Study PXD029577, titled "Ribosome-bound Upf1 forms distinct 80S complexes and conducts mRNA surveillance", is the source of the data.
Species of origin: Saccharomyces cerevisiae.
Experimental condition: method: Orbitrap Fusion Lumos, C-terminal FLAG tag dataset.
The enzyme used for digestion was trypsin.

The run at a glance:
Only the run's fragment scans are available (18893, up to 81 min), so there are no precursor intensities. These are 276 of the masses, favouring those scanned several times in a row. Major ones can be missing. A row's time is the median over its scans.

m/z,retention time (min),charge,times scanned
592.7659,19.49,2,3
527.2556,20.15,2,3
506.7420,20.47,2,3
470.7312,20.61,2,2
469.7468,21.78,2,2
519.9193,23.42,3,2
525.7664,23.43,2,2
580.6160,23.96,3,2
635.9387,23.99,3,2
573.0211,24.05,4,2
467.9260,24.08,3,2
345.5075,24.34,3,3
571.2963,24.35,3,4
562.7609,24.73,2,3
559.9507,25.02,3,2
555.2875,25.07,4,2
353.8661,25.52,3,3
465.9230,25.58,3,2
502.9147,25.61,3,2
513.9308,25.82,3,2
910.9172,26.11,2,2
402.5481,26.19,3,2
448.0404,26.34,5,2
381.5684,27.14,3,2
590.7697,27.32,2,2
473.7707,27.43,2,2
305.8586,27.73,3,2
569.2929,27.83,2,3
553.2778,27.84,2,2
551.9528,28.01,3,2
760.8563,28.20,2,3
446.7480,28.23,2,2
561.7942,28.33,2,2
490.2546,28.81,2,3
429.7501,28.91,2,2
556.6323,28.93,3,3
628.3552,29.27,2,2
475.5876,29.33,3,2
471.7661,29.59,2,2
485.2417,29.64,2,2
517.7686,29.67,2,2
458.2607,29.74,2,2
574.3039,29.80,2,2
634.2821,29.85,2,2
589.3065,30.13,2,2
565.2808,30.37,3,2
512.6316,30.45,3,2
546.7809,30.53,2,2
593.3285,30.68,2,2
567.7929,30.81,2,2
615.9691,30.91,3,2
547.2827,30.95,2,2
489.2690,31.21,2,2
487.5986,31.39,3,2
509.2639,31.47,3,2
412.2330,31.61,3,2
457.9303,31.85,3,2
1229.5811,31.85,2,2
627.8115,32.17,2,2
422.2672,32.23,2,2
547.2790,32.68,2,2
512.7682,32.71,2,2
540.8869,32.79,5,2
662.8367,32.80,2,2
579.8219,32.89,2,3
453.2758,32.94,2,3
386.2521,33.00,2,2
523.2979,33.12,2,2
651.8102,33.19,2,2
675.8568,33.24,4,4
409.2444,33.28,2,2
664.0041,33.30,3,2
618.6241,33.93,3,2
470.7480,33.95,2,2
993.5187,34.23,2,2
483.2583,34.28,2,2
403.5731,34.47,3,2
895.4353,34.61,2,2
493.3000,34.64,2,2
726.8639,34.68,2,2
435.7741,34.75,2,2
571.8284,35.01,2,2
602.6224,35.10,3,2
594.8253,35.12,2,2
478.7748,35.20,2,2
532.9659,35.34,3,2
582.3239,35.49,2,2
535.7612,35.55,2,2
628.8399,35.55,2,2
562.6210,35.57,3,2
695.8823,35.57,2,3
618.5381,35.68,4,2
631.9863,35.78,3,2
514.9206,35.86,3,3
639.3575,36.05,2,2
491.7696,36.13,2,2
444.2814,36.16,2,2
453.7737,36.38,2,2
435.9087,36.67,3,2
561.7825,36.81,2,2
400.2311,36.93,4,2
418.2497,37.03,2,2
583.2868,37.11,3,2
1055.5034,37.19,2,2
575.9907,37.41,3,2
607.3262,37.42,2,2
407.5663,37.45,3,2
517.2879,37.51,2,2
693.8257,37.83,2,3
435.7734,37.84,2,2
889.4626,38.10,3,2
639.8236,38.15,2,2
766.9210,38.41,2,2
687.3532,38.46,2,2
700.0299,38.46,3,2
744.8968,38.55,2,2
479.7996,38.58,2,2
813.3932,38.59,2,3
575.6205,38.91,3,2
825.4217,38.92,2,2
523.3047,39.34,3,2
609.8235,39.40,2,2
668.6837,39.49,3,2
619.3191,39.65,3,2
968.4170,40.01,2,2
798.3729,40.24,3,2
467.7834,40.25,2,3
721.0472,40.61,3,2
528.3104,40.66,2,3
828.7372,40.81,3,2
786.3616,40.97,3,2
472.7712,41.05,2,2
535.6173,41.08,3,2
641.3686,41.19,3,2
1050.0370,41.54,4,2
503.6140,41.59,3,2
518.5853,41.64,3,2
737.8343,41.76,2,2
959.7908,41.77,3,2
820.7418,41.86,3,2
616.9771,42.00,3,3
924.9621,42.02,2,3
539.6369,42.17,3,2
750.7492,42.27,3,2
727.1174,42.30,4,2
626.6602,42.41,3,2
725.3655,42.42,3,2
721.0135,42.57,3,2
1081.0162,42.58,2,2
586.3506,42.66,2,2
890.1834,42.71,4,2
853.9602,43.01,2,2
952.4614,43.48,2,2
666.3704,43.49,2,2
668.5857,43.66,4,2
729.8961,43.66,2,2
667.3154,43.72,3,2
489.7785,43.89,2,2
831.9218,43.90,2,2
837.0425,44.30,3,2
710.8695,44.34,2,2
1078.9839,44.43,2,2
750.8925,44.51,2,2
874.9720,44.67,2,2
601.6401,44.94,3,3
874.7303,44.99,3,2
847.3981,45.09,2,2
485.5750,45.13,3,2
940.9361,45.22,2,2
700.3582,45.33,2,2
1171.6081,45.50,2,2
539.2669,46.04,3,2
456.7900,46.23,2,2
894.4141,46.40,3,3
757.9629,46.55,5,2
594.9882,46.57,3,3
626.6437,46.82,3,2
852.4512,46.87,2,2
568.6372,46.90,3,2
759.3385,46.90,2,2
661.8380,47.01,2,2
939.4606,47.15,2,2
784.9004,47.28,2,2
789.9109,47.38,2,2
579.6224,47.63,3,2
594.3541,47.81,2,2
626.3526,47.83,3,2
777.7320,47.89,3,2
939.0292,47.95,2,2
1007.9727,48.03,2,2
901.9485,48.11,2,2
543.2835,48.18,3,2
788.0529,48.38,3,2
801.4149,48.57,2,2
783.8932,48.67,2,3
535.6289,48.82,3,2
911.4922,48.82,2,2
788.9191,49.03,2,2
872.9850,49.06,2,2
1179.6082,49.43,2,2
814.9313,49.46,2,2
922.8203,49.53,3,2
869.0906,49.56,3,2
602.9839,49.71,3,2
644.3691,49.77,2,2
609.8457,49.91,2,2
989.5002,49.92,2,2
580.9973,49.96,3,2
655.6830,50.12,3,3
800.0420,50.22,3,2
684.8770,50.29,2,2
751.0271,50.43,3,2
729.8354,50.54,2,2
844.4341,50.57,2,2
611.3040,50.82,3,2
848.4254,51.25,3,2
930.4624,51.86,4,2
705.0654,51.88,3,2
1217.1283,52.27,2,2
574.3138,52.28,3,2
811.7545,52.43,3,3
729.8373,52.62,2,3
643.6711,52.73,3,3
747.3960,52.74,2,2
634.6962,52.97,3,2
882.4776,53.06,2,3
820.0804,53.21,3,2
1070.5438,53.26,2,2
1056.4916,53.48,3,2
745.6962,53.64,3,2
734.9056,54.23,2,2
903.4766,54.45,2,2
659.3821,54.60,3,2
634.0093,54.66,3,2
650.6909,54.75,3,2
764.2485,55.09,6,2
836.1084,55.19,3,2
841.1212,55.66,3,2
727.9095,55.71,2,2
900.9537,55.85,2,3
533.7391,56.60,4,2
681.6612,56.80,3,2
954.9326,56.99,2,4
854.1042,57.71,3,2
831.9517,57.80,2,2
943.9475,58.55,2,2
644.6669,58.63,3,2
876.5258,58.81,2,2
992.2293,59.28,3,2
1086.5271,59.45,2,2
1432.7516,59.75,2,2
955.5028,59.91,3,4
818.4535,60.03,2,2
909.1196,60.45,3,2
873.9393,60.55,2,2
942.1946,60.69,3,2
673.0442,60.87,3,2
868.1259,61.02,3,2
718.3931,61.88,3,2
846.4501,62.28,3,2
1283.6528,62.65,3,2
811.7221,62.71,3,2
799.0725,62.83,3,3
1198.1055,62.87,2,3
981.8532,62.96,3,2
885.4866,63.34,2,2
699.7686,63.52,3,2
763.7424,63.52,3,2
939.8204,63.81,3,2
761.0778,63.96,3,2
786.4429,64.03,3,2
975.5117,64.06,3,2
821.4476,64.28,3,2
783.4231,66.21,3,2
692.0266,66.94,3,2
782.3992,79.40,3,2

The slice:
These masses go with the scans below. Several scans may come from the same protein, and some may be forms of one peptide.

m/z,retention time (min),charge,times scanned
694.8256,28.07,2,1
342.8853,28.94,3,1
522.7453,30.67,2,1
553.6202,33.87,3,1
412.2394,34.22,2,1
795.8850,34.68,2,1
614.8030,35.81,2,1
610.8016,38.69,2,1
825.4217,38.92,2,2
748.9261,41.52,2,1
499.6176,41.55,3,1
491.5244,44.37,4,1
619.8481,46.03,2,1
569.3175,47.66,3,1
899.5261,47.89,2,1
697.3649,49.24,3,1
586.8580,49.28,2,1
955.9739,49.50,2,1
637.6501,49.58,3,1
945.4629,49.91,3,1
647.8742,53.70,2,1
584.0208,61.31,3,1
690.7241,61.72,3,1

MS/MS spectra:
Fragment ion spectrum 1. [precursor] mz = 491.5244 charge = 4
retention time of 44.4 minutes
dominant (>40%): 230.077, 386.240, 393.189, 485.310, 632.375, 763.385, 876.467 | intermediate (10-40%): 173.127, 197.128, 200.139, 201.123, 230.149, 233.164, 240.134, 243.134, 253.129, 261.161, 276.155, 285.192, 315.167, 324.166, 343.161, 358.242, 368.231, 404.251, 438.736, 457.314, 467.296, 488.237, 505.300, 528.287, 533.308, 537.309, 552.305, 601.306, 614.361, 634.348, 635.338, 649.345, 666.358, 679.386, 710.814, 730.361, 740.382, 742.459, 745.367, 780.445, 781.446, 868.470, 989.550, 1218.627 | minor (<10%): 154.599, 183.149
Labelled peaks:
276.155 y2
404.251 y3
505.300 y4
634.348 y5
763.385 y6
876.467 y7
438.736 y7 2+
989.550 y8
552.305 y9 2+
1218.627 y10
666.358 y11 2+
386.240 b4
485.310 b5
632.375 b6
745.367 y6-H2O
601.306 y10-NH3 2+
368.231 b4-H2O
467.296 b5-H2O
614.361 b6-H2O
457.314 a5
173.127 int. TV-CO
201.123 int. TV
230.077 int. DN
230.149 int. TK
233.164 int. FL-CO
243.134 int. LE
261.161 int. FL
343.161 int. LDN
488.237 int. EETK
Peptide matches:
1. KGTVVFLDNILEETKEK, 99%

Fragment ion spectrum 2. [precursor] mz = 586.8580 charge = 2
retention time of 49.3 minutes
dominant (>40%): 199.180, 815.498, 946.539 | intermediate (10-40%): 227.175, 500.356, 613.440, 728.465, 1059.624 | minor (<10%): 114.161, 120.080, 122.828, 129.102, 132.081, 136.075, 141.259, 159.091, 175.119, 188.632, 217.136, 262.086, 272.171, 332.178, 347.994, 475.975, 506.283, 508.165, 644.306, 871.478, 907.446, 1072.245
Labelled peaks:
175.119 y1
500.356 y4
613.440 y5
728.465 y6
815.498 y7
946.539 y8
1059.624 y9
227.175 b2
199.180 a2
Peptide matches:
1. ILMSDIVILR, 99%

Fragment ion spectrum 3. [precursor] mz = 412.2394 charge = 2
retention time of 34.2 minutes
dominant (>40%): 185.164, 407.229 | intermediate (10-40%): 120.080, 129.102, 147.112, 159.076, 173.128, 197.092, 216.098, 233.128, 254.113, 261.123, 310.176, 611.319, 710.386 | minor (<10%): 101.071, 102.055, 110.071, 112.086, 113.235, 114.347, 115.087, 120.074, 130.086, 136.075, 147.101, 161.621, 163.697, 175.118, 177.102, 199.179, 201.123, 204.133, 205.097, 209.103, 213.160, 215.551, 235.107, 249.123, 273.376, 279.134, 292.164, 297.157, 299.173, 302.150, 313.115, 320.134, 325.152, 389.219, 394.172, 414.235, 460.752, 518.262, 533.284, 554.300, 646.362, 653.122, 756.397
Labelled peaks:
147.112 y1
310.176 y2
407.229 y3
554.300 y4
611.319 y5
710.386 y6
213.160 b2
129.102 y1-H2O
130.086 y1-NH3
292.164 y2-H2O
389.219 y3-H2O
185.164 a2
177.102 int. GF-CO
205.097 int. GF
233.128 int. PY-CO
261.123 int. PY
302.150 int. GFP
120.080 imm F
136.075 imm Y
Peptide matches:
1. LVGFPYK, 99%

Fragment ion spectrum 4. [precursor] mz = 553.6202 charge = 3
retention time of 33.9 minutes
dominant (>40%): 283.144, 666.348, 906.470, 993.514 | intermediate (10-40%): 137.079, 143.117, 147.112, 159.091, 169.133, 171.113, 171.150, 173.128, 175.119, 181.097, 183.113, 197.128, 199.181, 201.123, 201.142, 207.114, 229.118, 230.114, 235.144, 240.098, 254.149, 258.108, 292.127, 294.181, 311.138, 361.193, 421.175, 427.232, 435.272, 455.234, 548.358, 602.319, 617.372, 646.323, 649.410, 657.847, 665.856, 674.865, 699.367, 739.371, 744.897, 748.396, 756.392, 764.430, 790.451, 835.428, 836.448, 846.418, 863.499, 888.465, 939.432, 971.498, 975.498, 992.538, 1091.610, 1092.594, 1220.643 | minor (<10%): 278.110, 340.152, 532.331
Labelled peaks:
147.112 y1
294.181 y2
197.128 y3 2+
649.410 y5
764.430 y6
863.499 y7
992.538 y8
1091.610 y9
1220.643 y10
674.865 y11 2+
756.392 y12 2+
311.138 b2
975.498 y8-NH3
602.319 y10-NH3 2+
665.856 y11-H2O 2+
666.348 y11-NH3 2+
283.144 a2
Peptide matches:
1. FYQEVEVDKQVFK, 99%

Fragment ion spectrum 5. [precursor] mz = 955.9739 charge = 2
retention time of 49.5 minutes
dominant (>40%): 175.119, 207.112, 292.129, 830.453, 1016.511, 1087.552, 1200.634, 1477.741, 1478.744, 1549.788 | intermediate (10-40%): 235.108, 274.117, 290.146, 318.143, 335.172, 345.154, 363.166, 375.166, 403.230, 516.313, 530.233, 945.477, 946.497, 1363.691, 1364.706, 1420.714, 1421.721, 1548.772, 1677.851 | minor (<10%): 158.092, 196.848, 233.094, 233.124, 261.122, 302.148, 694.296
Labelled peaks:
175.119 y1
290.146 y2
403.230 y3
516.313 y4
830.453 y6
945.477 y7
1016.511 y8
1087.552 y9
1200.634 y10
1363.691 y11
1420.714 y12
1477.741 y13
1548.772 y14
235.108 b2
292.129 b3
363.166 b4
158.092 y1-NH3
274.117 b3-H2O
345.154 b4-H2O
530.233 b7-H2O
207.112 a2
335.172 a4
1364.706 y11 iso1
1421.721 y12 iso1
1549.788 y14 iso1
Peptide matches:
1. SFGAAGGYIAADQWIIDR, 99%

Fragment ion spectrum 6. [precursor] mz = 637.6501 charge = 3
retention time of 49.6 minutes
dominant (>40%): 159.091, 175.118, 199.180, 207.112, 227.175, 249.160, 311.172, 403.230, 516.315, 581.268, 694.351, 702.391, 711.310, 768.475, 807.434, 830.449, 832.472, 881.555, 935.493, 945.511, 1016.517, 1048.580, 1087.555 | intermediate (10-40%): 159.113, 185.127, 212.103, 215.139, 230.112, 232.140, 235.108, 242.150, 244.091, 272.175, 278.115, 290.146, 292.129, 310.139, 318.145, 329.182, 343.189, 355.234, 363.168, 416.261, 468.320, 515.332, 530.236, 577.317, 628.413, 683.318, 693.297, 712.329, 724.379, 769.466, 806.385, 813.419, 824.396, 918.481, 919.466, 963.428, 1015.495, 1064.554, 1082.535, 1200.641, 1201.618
The same neutral mass as scan 5, at another charge and at about the same time. Shared peaks include scan 5's y1, y2, y3, y4, y6, y8, y9 and y10.
Labelled peaks:
175.118 y1
290.146 y2
403.230 y3
516.315 y4
702.391 y5
830.449 y6
1016.517 y8
1087.555 y9
1200.641 y10
235.108 b2
292.129 b3
363.168 b4
711.310 b8
824.396 b9
343.189 y5-NH3 2+
813.419 y6-NH3
530.236 b7-H2O
693.297 b8-H2O
806.385 b9-H2O
207.112 a2
683.318 a8
278.115 int. GGY
159.091 imm W
Peptide matches:
1. SFGAAGGYIAADQWIIDR, 99%
Looks chimeric with: ILLQILGYGER/2 at m/z 637.88, with b2 227.175, b4 468.320, y5 581.268, y6 694.351, y7 807.434, y8 935.493, y9 1048.580

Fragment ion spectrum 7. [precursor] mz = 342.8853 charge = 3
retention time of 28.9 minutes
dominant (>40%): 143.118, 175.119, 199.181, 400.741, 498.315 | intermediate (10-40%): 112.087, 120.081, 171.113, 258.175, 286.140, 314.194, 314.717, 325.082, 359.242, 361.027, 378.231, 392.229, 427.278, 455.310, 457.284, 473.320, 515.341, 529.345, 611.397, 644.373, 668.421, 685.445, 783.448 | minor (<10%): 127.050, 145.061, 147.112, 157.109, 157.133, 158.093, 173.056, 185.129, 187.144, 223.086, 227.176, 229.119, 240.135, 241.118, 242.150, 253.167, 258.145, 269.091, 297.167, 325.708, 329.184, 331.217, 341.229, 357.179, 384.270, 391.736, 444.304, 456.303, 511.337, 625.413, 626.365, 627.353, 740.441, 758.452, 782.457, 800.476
Labelled peaks:
175.119 y1
331.217 y2
444.304 y3
314.717 y5 2+
457.284 y8 2+
171.113 b2
286.140 b3
157.109 y1-H2O
158.093 y1-NH3
314.194 y2-NH3
427.278 y3-NH3
611.397 y5-NH3
143.118 a2
258.145 a3
357.179 int. GDLA
112.087 imm R-NH3
Peptide matches:
1. LGDLALLRR, 75%
2. LGDLLALRR, 20%
The peaks leave doubt about the order of one residue pair.

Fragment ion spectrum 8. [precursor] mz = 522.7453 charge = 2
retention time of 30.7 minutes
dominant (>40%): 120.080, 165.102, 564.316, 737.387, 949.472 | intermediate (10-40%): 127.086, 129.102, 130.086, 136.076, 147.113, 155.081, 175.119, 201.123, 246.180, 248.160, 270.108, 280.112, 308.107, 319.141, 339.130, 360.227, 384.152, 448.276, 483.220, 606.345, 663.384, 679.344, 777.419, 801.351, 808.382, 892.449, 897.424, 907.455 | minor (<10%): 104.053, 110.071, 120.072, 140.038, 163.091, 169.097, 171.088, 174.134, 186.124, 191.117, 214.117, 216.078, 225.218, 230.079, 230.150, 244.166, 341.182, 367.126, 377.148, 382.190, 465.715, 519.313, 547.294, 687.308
Labelled peaks:
147.113 y1
248.160 y2
448.276 y4
519.313 y5
606.345 y6
737.387 y7
897.424 y8
308.107 b2
129.102 y1-H2O
130.086 y1-NH3
230.150 y2-H2O
280.112 a2
377.148 int. MSAS
104.053 imm M
120.080 imm F
Peptide matches:
1. FC[+57.0215]MSASLTK, 99%

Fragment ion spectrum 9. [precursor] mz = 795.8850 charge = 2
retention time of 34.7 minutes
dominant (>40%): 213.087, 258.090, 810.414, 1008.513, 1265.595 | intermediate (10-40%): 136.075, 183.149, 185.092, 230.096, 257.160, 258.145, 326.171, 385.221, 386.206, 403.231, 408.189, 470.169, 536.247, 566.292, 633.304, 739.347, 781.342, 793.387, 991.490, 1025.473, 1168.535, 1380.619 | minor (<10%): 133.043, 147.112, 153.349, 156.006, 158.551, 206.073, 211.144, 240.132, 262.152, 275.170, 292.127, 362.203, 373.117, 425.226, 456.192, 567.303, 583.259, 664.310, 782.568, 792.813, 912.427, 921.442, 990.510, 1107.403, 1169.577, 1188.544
Labelled peaks:
147.112 y1
275.170 y2
403.231 y3
566.292 y4
810.414 y6
1008.513 y8
1168.535 y9
1265.595 y10
633.304 y10 2+
1380.619 y11
739.347 y12 2+
211.144 b2
326.171 b3
583.259 b5
781.342 b7
1025.473 b9
1188.544 b10
257.160 y2-H2O
258.145 y2-NH3
385.221 y3-H2O
386.206 y3-NH3
793.387 y6-NH3
990.510 y8-H2O
991.490 y8-NH3
183.149 a2
185.092 int. PD-CO
213.087 int. PD
230.096 int. PC[+57.0215]-CO
258.090 int. PC[+57.0215]
292.127 int. YQ
373.117 int. DPC[+57.0215]
408.189 int. PFY
456.192 int. PC[+57.0215]PT
470.169 int. PDPC[+57.0215]
536.247 int. PFYQ
664.310 int. PFYQQ
133.043 imm C(cam)
136.075 imm Y
Peptide matches:
1. LPDPC[+57.0215]PTPFYQQK, 99%

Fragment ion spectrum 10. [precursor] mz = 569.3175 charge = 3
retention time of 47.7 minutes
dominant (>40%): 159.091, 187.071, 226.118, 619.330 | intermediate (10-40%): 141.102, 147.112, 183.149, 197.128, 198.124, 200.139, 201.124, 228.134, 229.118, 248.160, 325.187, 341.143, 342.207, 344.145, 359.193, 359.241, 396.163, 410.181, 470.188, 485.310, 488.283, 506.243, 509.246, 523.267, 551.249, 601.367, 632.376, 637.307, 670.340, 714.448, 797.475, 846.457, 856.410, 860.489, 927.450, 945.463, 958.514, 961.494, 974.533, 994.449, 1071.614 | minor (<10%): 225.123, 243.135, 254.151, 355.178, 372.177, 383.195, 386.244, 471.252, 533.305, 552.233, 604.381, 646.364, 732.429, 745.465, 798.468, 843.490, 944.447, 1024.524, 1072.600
Compared with scan 1, the neutral mass is about 257.14 Da lighter. Recurring here: that scan's b4, b5 and b6. Moved by the same mass: scan 1's y3 to 147.112 (y1 here), y4 to 248.160 (y2 here), y6 to 506.243 (y4 here), y7 to 619.330 (y5 here), y10 to 961.494 (y8 here).
Labelled peaks:
147.112 y1
248.160 y2
506.243 y4
619.330 y5
846.457 y7
961.494 y8
386.244 b4
485.310 b5
632.376 b6
745.465 b7
860.489 b8
974.533 b9
359.193 y3-H2O
944.447 y8-NH3
604.381 a6
372.177 int. LEE
Peptide matches:
1. KGTVVFLDNILEETK, 99%

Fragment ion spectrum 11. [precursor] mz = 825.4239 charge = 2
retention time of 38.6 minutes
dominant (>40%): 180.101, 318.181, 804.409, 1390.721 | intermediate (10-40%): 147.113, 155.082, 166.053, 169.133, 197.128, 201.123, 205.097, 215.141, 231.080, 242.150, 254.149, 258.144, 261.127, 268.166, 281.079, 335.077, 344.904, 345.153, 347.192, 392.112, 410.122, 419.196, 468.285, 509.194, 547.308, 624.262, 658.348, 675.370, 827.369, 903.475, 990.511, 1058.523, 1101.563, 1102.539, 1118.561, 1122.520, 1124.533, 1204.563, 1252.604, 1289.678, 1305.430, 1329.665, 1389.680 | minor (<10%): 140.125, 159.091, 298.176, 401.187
Labelled peaks:
147.113 y1
347.192 y3
547.308 y5
675.370 y6
804.409 y7
903.475 y8
990.511 y9
1118.561 y10
261.127 b2
419.196 b4
258.144 y2-H2O
197.128 b2-CH4SO
298.176 b3-CH4SO
401.187 b4-H2O
468.285 b5-CH4SO
Peptide matches:
1. LM[+15.9949]TGLQSVEQSIAEK, 99%

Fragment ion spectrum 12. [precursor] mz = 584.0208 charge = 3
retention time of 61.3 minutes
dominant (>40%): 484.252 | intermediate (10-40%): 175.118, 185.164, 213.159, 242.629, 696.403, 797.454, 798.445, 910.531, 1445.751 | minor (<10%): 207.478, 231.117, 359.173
Labelled peaks:
175.118 y1
484.252 y4
242.629 y4 2+
696.403 y6
797.454 y7
910.531 y8
213.159 b2
185.164 a2
Peptide matches:
1. LVSVVTQLLTLVPPDR, 90%

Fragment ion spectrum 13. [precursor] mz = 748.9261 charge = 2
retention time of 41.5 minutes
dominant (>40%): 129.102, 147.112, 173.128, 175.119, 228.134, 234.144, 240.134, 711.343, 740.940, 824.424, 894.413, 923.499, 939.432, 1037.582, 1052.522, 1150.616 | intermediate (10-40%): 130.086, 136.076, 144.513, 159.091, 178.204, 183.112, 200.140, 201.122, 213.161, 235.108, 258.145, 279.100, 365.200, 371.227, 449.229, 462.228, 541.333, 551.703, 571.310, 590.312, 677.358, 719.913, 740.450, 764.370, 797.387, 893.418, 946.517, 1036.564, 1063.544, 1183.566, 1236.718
Labelled peaks:
147.112 y1
234.144 y2
711.343 b6
824.424 b7
923.499 b8
1036.564 b9
1150.616 b10
129.102 y1-H2O
130.086 y1-NH3
Peptide matches:
1. RVNPEDIVLNLSK, 98%

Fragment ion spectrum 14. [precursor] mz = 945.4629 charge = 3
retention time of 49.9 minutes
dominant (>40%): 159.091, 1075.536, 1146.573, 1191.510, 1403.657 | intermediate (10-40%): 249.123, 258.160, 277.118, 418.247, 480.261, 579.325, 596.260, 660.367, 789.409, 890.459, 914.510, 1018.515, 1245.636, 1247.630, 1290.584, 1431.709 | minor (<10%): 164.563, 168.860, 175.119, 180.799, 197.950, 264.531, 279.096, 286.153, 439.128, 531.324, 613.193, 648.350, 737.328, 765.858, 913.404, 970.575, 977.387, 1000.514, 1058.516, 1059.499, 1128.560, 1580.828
Labelled peaks:
175.119 y1
418.247 y4
531.324 y5
660.367 y6
789.409 y7
890.459 y8
1018.515 y9
1075.536 y10
1146.573 y11
1245.636 y12
1431.709 y13
480.261 b4
579.325 b5
1191.510 b10
596.260 b10 2+
1290.584 b11
1403.657 b12
1000.514 y9-H2O
1058.516 y10-NH3
1128.560 y11-H2O
648.350 b6-H2O
258.160 int. WV-CO
279.096 int. YD
286.153 int. WV
439.128 int. C[+57.0215]YD
159.091 imm W
Peptide matches:
1. LTHQVSSC[+57.0215]YDVLWVAGQTEELATAR, 99%

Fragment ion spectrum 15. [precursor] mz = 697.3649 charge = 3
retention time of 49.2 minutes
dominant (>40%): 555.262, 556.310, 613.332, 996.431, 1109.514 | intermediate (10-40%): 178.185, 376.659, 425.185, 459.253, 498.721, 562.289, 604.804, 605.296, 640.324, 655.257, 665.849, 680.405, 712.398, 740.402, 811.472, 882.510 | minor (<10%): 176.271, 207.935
Labelled peaks:
459.253 y5
556.310 y6
613.332 y7
712.398 y8
811.472 y9
882.510 y10
655.257 b6
996.431 b9
1109.514 b10
Peptide matches:
1. TPEDDPPPFIVAVVGPPGTGK, 85%
2. PTEDDPPPFIVAVVGPPGTGK, 5%
The peaks leave doubt about the order of one residue pair.

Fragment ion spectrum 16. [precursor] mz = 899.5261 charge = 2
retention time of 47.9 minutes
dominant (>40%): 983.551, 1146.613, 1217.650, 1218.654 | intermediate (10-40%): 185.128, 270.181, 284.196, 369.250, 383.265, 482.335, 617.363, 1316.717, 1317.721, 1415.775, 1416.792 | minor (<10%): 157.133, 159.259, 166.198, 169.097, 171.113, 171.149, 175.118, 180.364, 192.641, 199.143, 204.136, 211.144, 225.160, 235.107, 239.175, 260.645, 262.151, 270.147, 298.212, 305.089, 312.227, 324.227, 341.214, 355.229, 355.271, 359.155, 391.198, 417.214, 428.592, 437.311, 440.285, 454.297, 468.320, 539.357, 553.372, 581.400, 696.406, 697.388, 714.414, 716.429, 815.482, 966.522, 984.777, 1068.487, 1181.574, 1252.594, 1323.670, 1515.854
Labelled peaks:
175.118 y1
262.151 y2
391.198 y3
617.363 y5
714.414 y6
983.551 y9
1146.613 y10
1217.650 y11
1316.717 y12
1415.775 y13
185.128 b2
284.196 b3
383.265 b4
482.335 b5
581.400 b6
696.406 y6-H2O
697.388 y6-NH3
966.522 y9-NH3
157.133 a2
355.271 a4
169.097 int. PA
171.113 int. AV
171.149 int. VV-CO
199.143 int. VV
211.144 int. PL
235.107 int. AY
270.147 int. PAT
270.181 int. AVV
298.212 int. VVV
324.227 int. PLI
369.250 int. AVVV
1218.654 y11 iso1
1317.721 y12 iso1
Peptide matches:
1. IAVVVVAYPATPLIESR, 99%

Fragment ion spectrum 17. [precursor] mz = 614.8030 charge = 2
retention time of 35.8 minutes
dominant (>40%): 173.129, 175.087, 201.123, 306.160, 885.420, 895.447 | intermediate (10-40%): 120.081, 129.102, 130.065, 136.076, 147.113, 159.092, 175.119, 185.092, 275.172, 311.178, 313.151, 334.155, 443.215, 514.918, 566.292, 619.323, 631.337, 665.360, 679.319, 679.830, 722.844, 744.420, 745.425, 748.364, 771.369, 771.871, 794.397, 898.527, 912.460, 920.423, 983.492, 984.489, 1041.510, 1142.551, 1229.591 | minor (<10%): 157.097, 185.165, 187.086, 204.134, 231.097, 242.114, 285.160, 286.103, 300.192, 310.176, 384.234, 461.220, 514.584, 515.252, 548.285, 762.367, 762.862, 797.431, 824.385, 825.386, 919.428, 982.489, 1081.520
Labelled peaks:
147.113 y1
275.172 y3
566.292 y5
665.360 y6
794.397 y7
895.447 y8
1081.520 y9
334.155 b2
129.102 y1-H2O
201.123 y2-NH3
306.160 a2
120.081 imm F
136.076 imm Y
159.092 imm W
Peptide matches:
1. FWTEVYQGAK, 99%

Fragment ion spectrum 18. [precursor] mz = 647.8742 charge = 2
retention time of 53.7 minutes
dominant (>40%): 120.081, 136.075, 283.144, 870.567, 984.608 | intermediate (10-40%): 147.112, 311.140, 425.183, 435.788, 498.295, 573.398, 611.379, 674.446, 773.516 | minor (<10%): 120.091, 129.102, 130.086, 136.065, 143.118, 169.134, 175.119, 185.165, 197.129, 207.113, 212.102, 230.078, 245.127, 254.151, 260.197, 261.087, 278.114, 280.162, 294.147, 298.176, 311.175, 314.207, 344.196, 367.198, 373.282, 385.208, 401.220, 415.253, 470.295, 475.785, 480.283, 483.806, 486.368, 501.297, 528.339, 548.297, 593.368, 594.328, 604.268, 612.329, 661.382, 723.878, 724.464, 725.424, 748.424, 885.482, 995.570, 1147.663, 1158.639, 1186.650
Labelled peaks:
147.112 y1
260.197 y2
373.282 y3
486.368 y4
573.398 y5
674.446 y6
773.516 y7
870.567 y8
435.788 y8 2+
984.608 y9
311.140 b2
425.183 b3
129.102 y1-H2O
130.086 y1-NH3
483.806 y9-H2O 2+
283.144 a2
169.134 int. PV-CO
197.129 int. PV
212.102 int. NP
278.114 int. YN
298.176 int. PVT
311.175 int. NPV
314.207 int. SLL
385.208 int. PVTS
415.253 int. TSLL
498.295 int. PVTSL
611.379 int. PVTSLL
120.081 imm F
136.075 imm Y
Peptide matches:
1. FYNPVTSLLLK, 99%

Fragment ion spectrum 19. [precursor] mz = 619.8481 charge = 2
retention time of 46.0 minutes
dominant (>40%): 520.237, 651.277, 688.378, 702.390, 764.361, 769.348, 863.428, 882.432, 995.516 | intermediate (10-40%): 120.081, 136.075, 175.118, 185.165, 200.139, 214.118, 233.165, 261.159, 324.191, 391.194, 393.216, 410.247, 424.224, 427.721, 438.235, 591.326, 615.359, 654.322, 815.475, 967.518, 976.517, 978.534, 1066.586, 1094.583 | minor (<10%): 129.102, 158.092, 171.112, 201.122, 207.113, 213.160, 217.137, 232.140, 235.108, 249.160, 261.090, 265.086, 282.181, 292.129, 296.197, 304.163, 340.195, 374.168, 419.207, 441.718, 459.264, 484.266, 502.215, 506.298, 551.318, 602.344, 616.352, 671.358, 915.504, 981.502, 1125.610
Labelled peaks:
175.118 y1
232.140 y2
459.264 y4
615.359 y6
702.390 y7
815.475 y8
978.534 y9
1125.610 y10
261.159 b2
424.224 b3
158.092 y1-NH3
233.165 a2
120.081 imm F
136.075 imm Y
Peptide matches:
1. LFYLSGVINGR, 99%

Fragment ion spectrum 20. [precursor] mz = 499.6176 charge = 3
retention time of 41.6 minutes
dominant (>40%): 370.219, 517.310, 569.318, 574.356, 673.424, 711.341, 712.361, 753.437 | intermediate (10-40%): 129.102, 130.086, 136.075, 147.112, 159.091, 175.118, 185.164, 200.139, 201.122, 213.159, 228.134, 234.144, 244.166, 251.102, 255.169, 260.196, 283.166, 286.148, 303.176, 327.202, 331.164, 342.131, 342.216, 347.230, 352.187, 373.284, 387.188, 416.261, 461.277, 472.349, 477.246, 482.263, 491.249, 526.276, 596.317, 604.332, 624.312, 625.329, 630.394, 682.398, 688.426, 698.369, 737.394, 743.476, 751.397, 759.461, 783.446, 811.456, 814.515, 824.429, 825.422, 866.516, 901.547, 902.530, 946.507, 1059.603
Same neutral mass as scan 13, at another charge and at about the same time. Shared peaks include that scan's b6, b7, y1 and y2.
Labelled peaks:
147.112 y1
234.144 y2
347.230 y3
461.277 y4
574.356 y5
673.424 y6
901.547 y8
370.219 b3
596.317 b5
711.341 b6
824.429 b7
129.102 y1-H2O
130.086 y1-NH3
327.202 int. VLN
342.131 int. PED
Peptide matches:
1. RVNPEDIVLNLSK, 99%

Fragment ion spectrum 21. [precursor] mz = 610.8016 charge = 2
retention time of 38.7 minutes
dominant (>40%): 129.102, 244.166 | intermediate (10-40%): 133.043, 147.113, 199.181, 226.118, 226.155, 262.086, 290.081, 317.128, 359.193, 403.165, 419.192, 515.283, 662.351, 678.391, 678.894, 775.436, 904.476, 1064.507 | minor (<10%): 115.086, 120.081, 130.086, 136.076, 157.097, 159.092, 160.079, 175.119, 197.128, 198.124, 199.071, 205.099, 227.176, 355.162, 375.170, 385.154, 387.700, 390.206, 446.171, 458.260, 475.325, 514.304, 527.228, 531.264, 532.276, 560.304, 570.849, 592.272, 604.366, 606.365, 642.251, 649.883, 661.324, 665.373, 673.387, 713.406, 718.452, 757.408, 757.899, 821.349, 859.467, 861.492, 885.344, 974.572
Labelled peaks:
147.113 y1
244.166 y2
359.193 y3
458.260 y4
515.283 y5
662.351 y6
775.436 y7
904.476 y8
1064.507 y9
157.097 b2
317.128 b3
446.171 b4
130.086 y1-NH3
226.155 y2-H2O
129.102 a2
205.099 int. FG
262.086 int. C[+57.0215]E-CO
290.081 int. C[+57.0215]E
385.154 int. C[+57.0215]EI-H2O
403.165 int. C[+57.0215]EI
419.192 int. FGVD
120.081 imm F
133.043 imm C(cam)
Peptide matches:
1. GVC[+57.0215]EIFGVDPK, 99%

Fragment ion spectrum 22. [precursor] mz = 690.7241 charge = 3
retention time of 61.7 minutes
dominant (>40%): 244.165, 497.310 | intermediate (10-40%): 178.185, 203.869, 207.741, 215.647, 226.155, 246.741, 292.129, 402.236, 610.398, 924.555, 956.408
Labelled peaks:
244.165 y2
497.310 y5
610.398 y6
924.555 y9
292.129 b2
226.155 y2-H2O
Peptide matches:
1. YQATSVVNGLLSNLLPGVPK, 90%

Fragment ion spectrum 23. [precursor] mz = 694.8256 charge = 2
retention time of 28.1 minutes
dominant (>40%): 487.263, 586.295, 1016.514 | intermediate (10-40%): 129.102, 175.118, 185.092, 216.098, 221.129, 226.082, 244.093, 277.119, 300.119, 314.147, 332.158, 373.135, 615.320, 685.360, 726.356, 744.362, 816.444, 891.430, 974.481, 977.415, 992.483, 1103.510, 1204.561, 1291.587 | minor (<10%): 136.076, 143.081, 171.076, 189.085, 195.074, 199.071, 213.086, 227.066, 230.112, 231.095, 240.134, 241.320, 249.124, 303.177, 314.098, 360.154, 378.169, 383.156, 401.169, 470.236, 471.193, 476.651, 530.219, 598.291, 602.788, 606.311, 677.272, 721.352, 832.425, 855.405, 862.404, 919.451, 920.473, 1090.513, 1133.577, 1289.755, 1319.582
Labelled peaks:
175.118 y1
586.295 y5
685.360 y6
832.425 y7
919.451 y8
1016.514 y9
244.093 b2
373.135 b3
226.082 b2-H2O
227.066 b2-NH3
216.098 a2
314.147 int. PSF-H2O
332.158 int. PSF
Peptide matches:
1. NEEPSFVPGQER, 99%

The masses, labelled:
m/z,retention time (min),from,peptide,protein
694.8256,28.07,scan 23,NEEPSFVPGQER,BMS1
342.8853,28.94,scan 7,LGDLALLRR (uncertain),"SSD1, if the peptide is right"
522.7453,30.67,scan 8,FC[+57.0215]MSASLTK,LCB2
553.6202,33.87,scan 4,FYQEVEVDKQVFK,TOP1
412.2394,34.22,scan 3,LVGFPYK,BMS1
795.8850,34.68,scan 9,LPDPC[+57.0215]PTPFYQQK,BMS1
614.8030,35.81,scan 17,FWTEVYQGAK,BMS1
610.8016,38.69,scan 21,GVC[+57.0215]EIFGVDPK,LCB2
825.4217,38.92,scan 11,LM[+15.9949]TGLQSVEQSIAEK,BMS1
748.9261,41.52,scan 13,RVNPEDIVLNLSK,TOP1
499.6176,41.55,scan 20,RVNPEDIVLNLSK,TOP1
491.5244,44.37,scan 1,KGTVVFLDNILEETKEK,YDR341C
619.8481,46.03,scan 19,LFYLSGVINGR,BMS1
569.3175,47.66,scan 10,KGTVVFLDNILEETK,YDR341C
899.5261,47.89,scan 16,IAVVVVAYPATPLIESR,LCB2
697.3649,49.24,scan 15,TPEDDPPPFIVAVVGPPGTGK,BMS1
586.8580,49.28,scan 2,ILMSDIVILR,BMS1
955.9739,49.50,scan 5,SFGAAGGYIAADQWIIDR,LCB2
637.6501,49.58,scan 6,SFGAAGGYIAADQWIIDR,LCB2
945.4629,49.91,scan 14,LTHQVSSC[+57.0215]YDVLWVAGQTEELATAR,YDR341C
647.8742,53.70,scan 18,FYNPVTSLLLK,BMS1
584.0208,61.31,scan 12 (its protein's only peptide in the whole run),LVSVVTQLLTLVPPDR,REP2 (rests on one peptide)
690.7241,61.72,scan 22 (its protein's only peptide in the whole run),YQATSVVNGLLSNLLPGVPK,RRT14 (rests on one peptide)

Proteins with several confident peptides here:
- Scans 1, 10 and 14: 3 peptides of Arginine--tRNA ligase, cytoplasmic (YDR341C, Q05506). These scans cover residues 412-428 and 557-581 of its 607 residues.
- Scans 2, 3, 9, 11, 15, 17, 18, 19 and 23: 9 peptides of Ribosome biogenesis protein BMS1 (BMS1, Q08965). These scans cover residues 62-82, 194-214, 304-316, 379-390, 396-410, 934-940, 995-1004 and 1014-1024 of its 1183 residues.
- Scans 4, 13 and 20: 2 peptides of DNA topoisomerase 1 (TOP1, P04786). These scans cover residues 308-320 and 463-475 of its 769 residues.
- Scans 5, 6, 8, 16 and 21: 4 peptides of Serine palmitoyltransferase 2 (LCB2, P40970). These scans cover residues 345-355, 367-384, 478-494 and 497-505 of its 561 residues.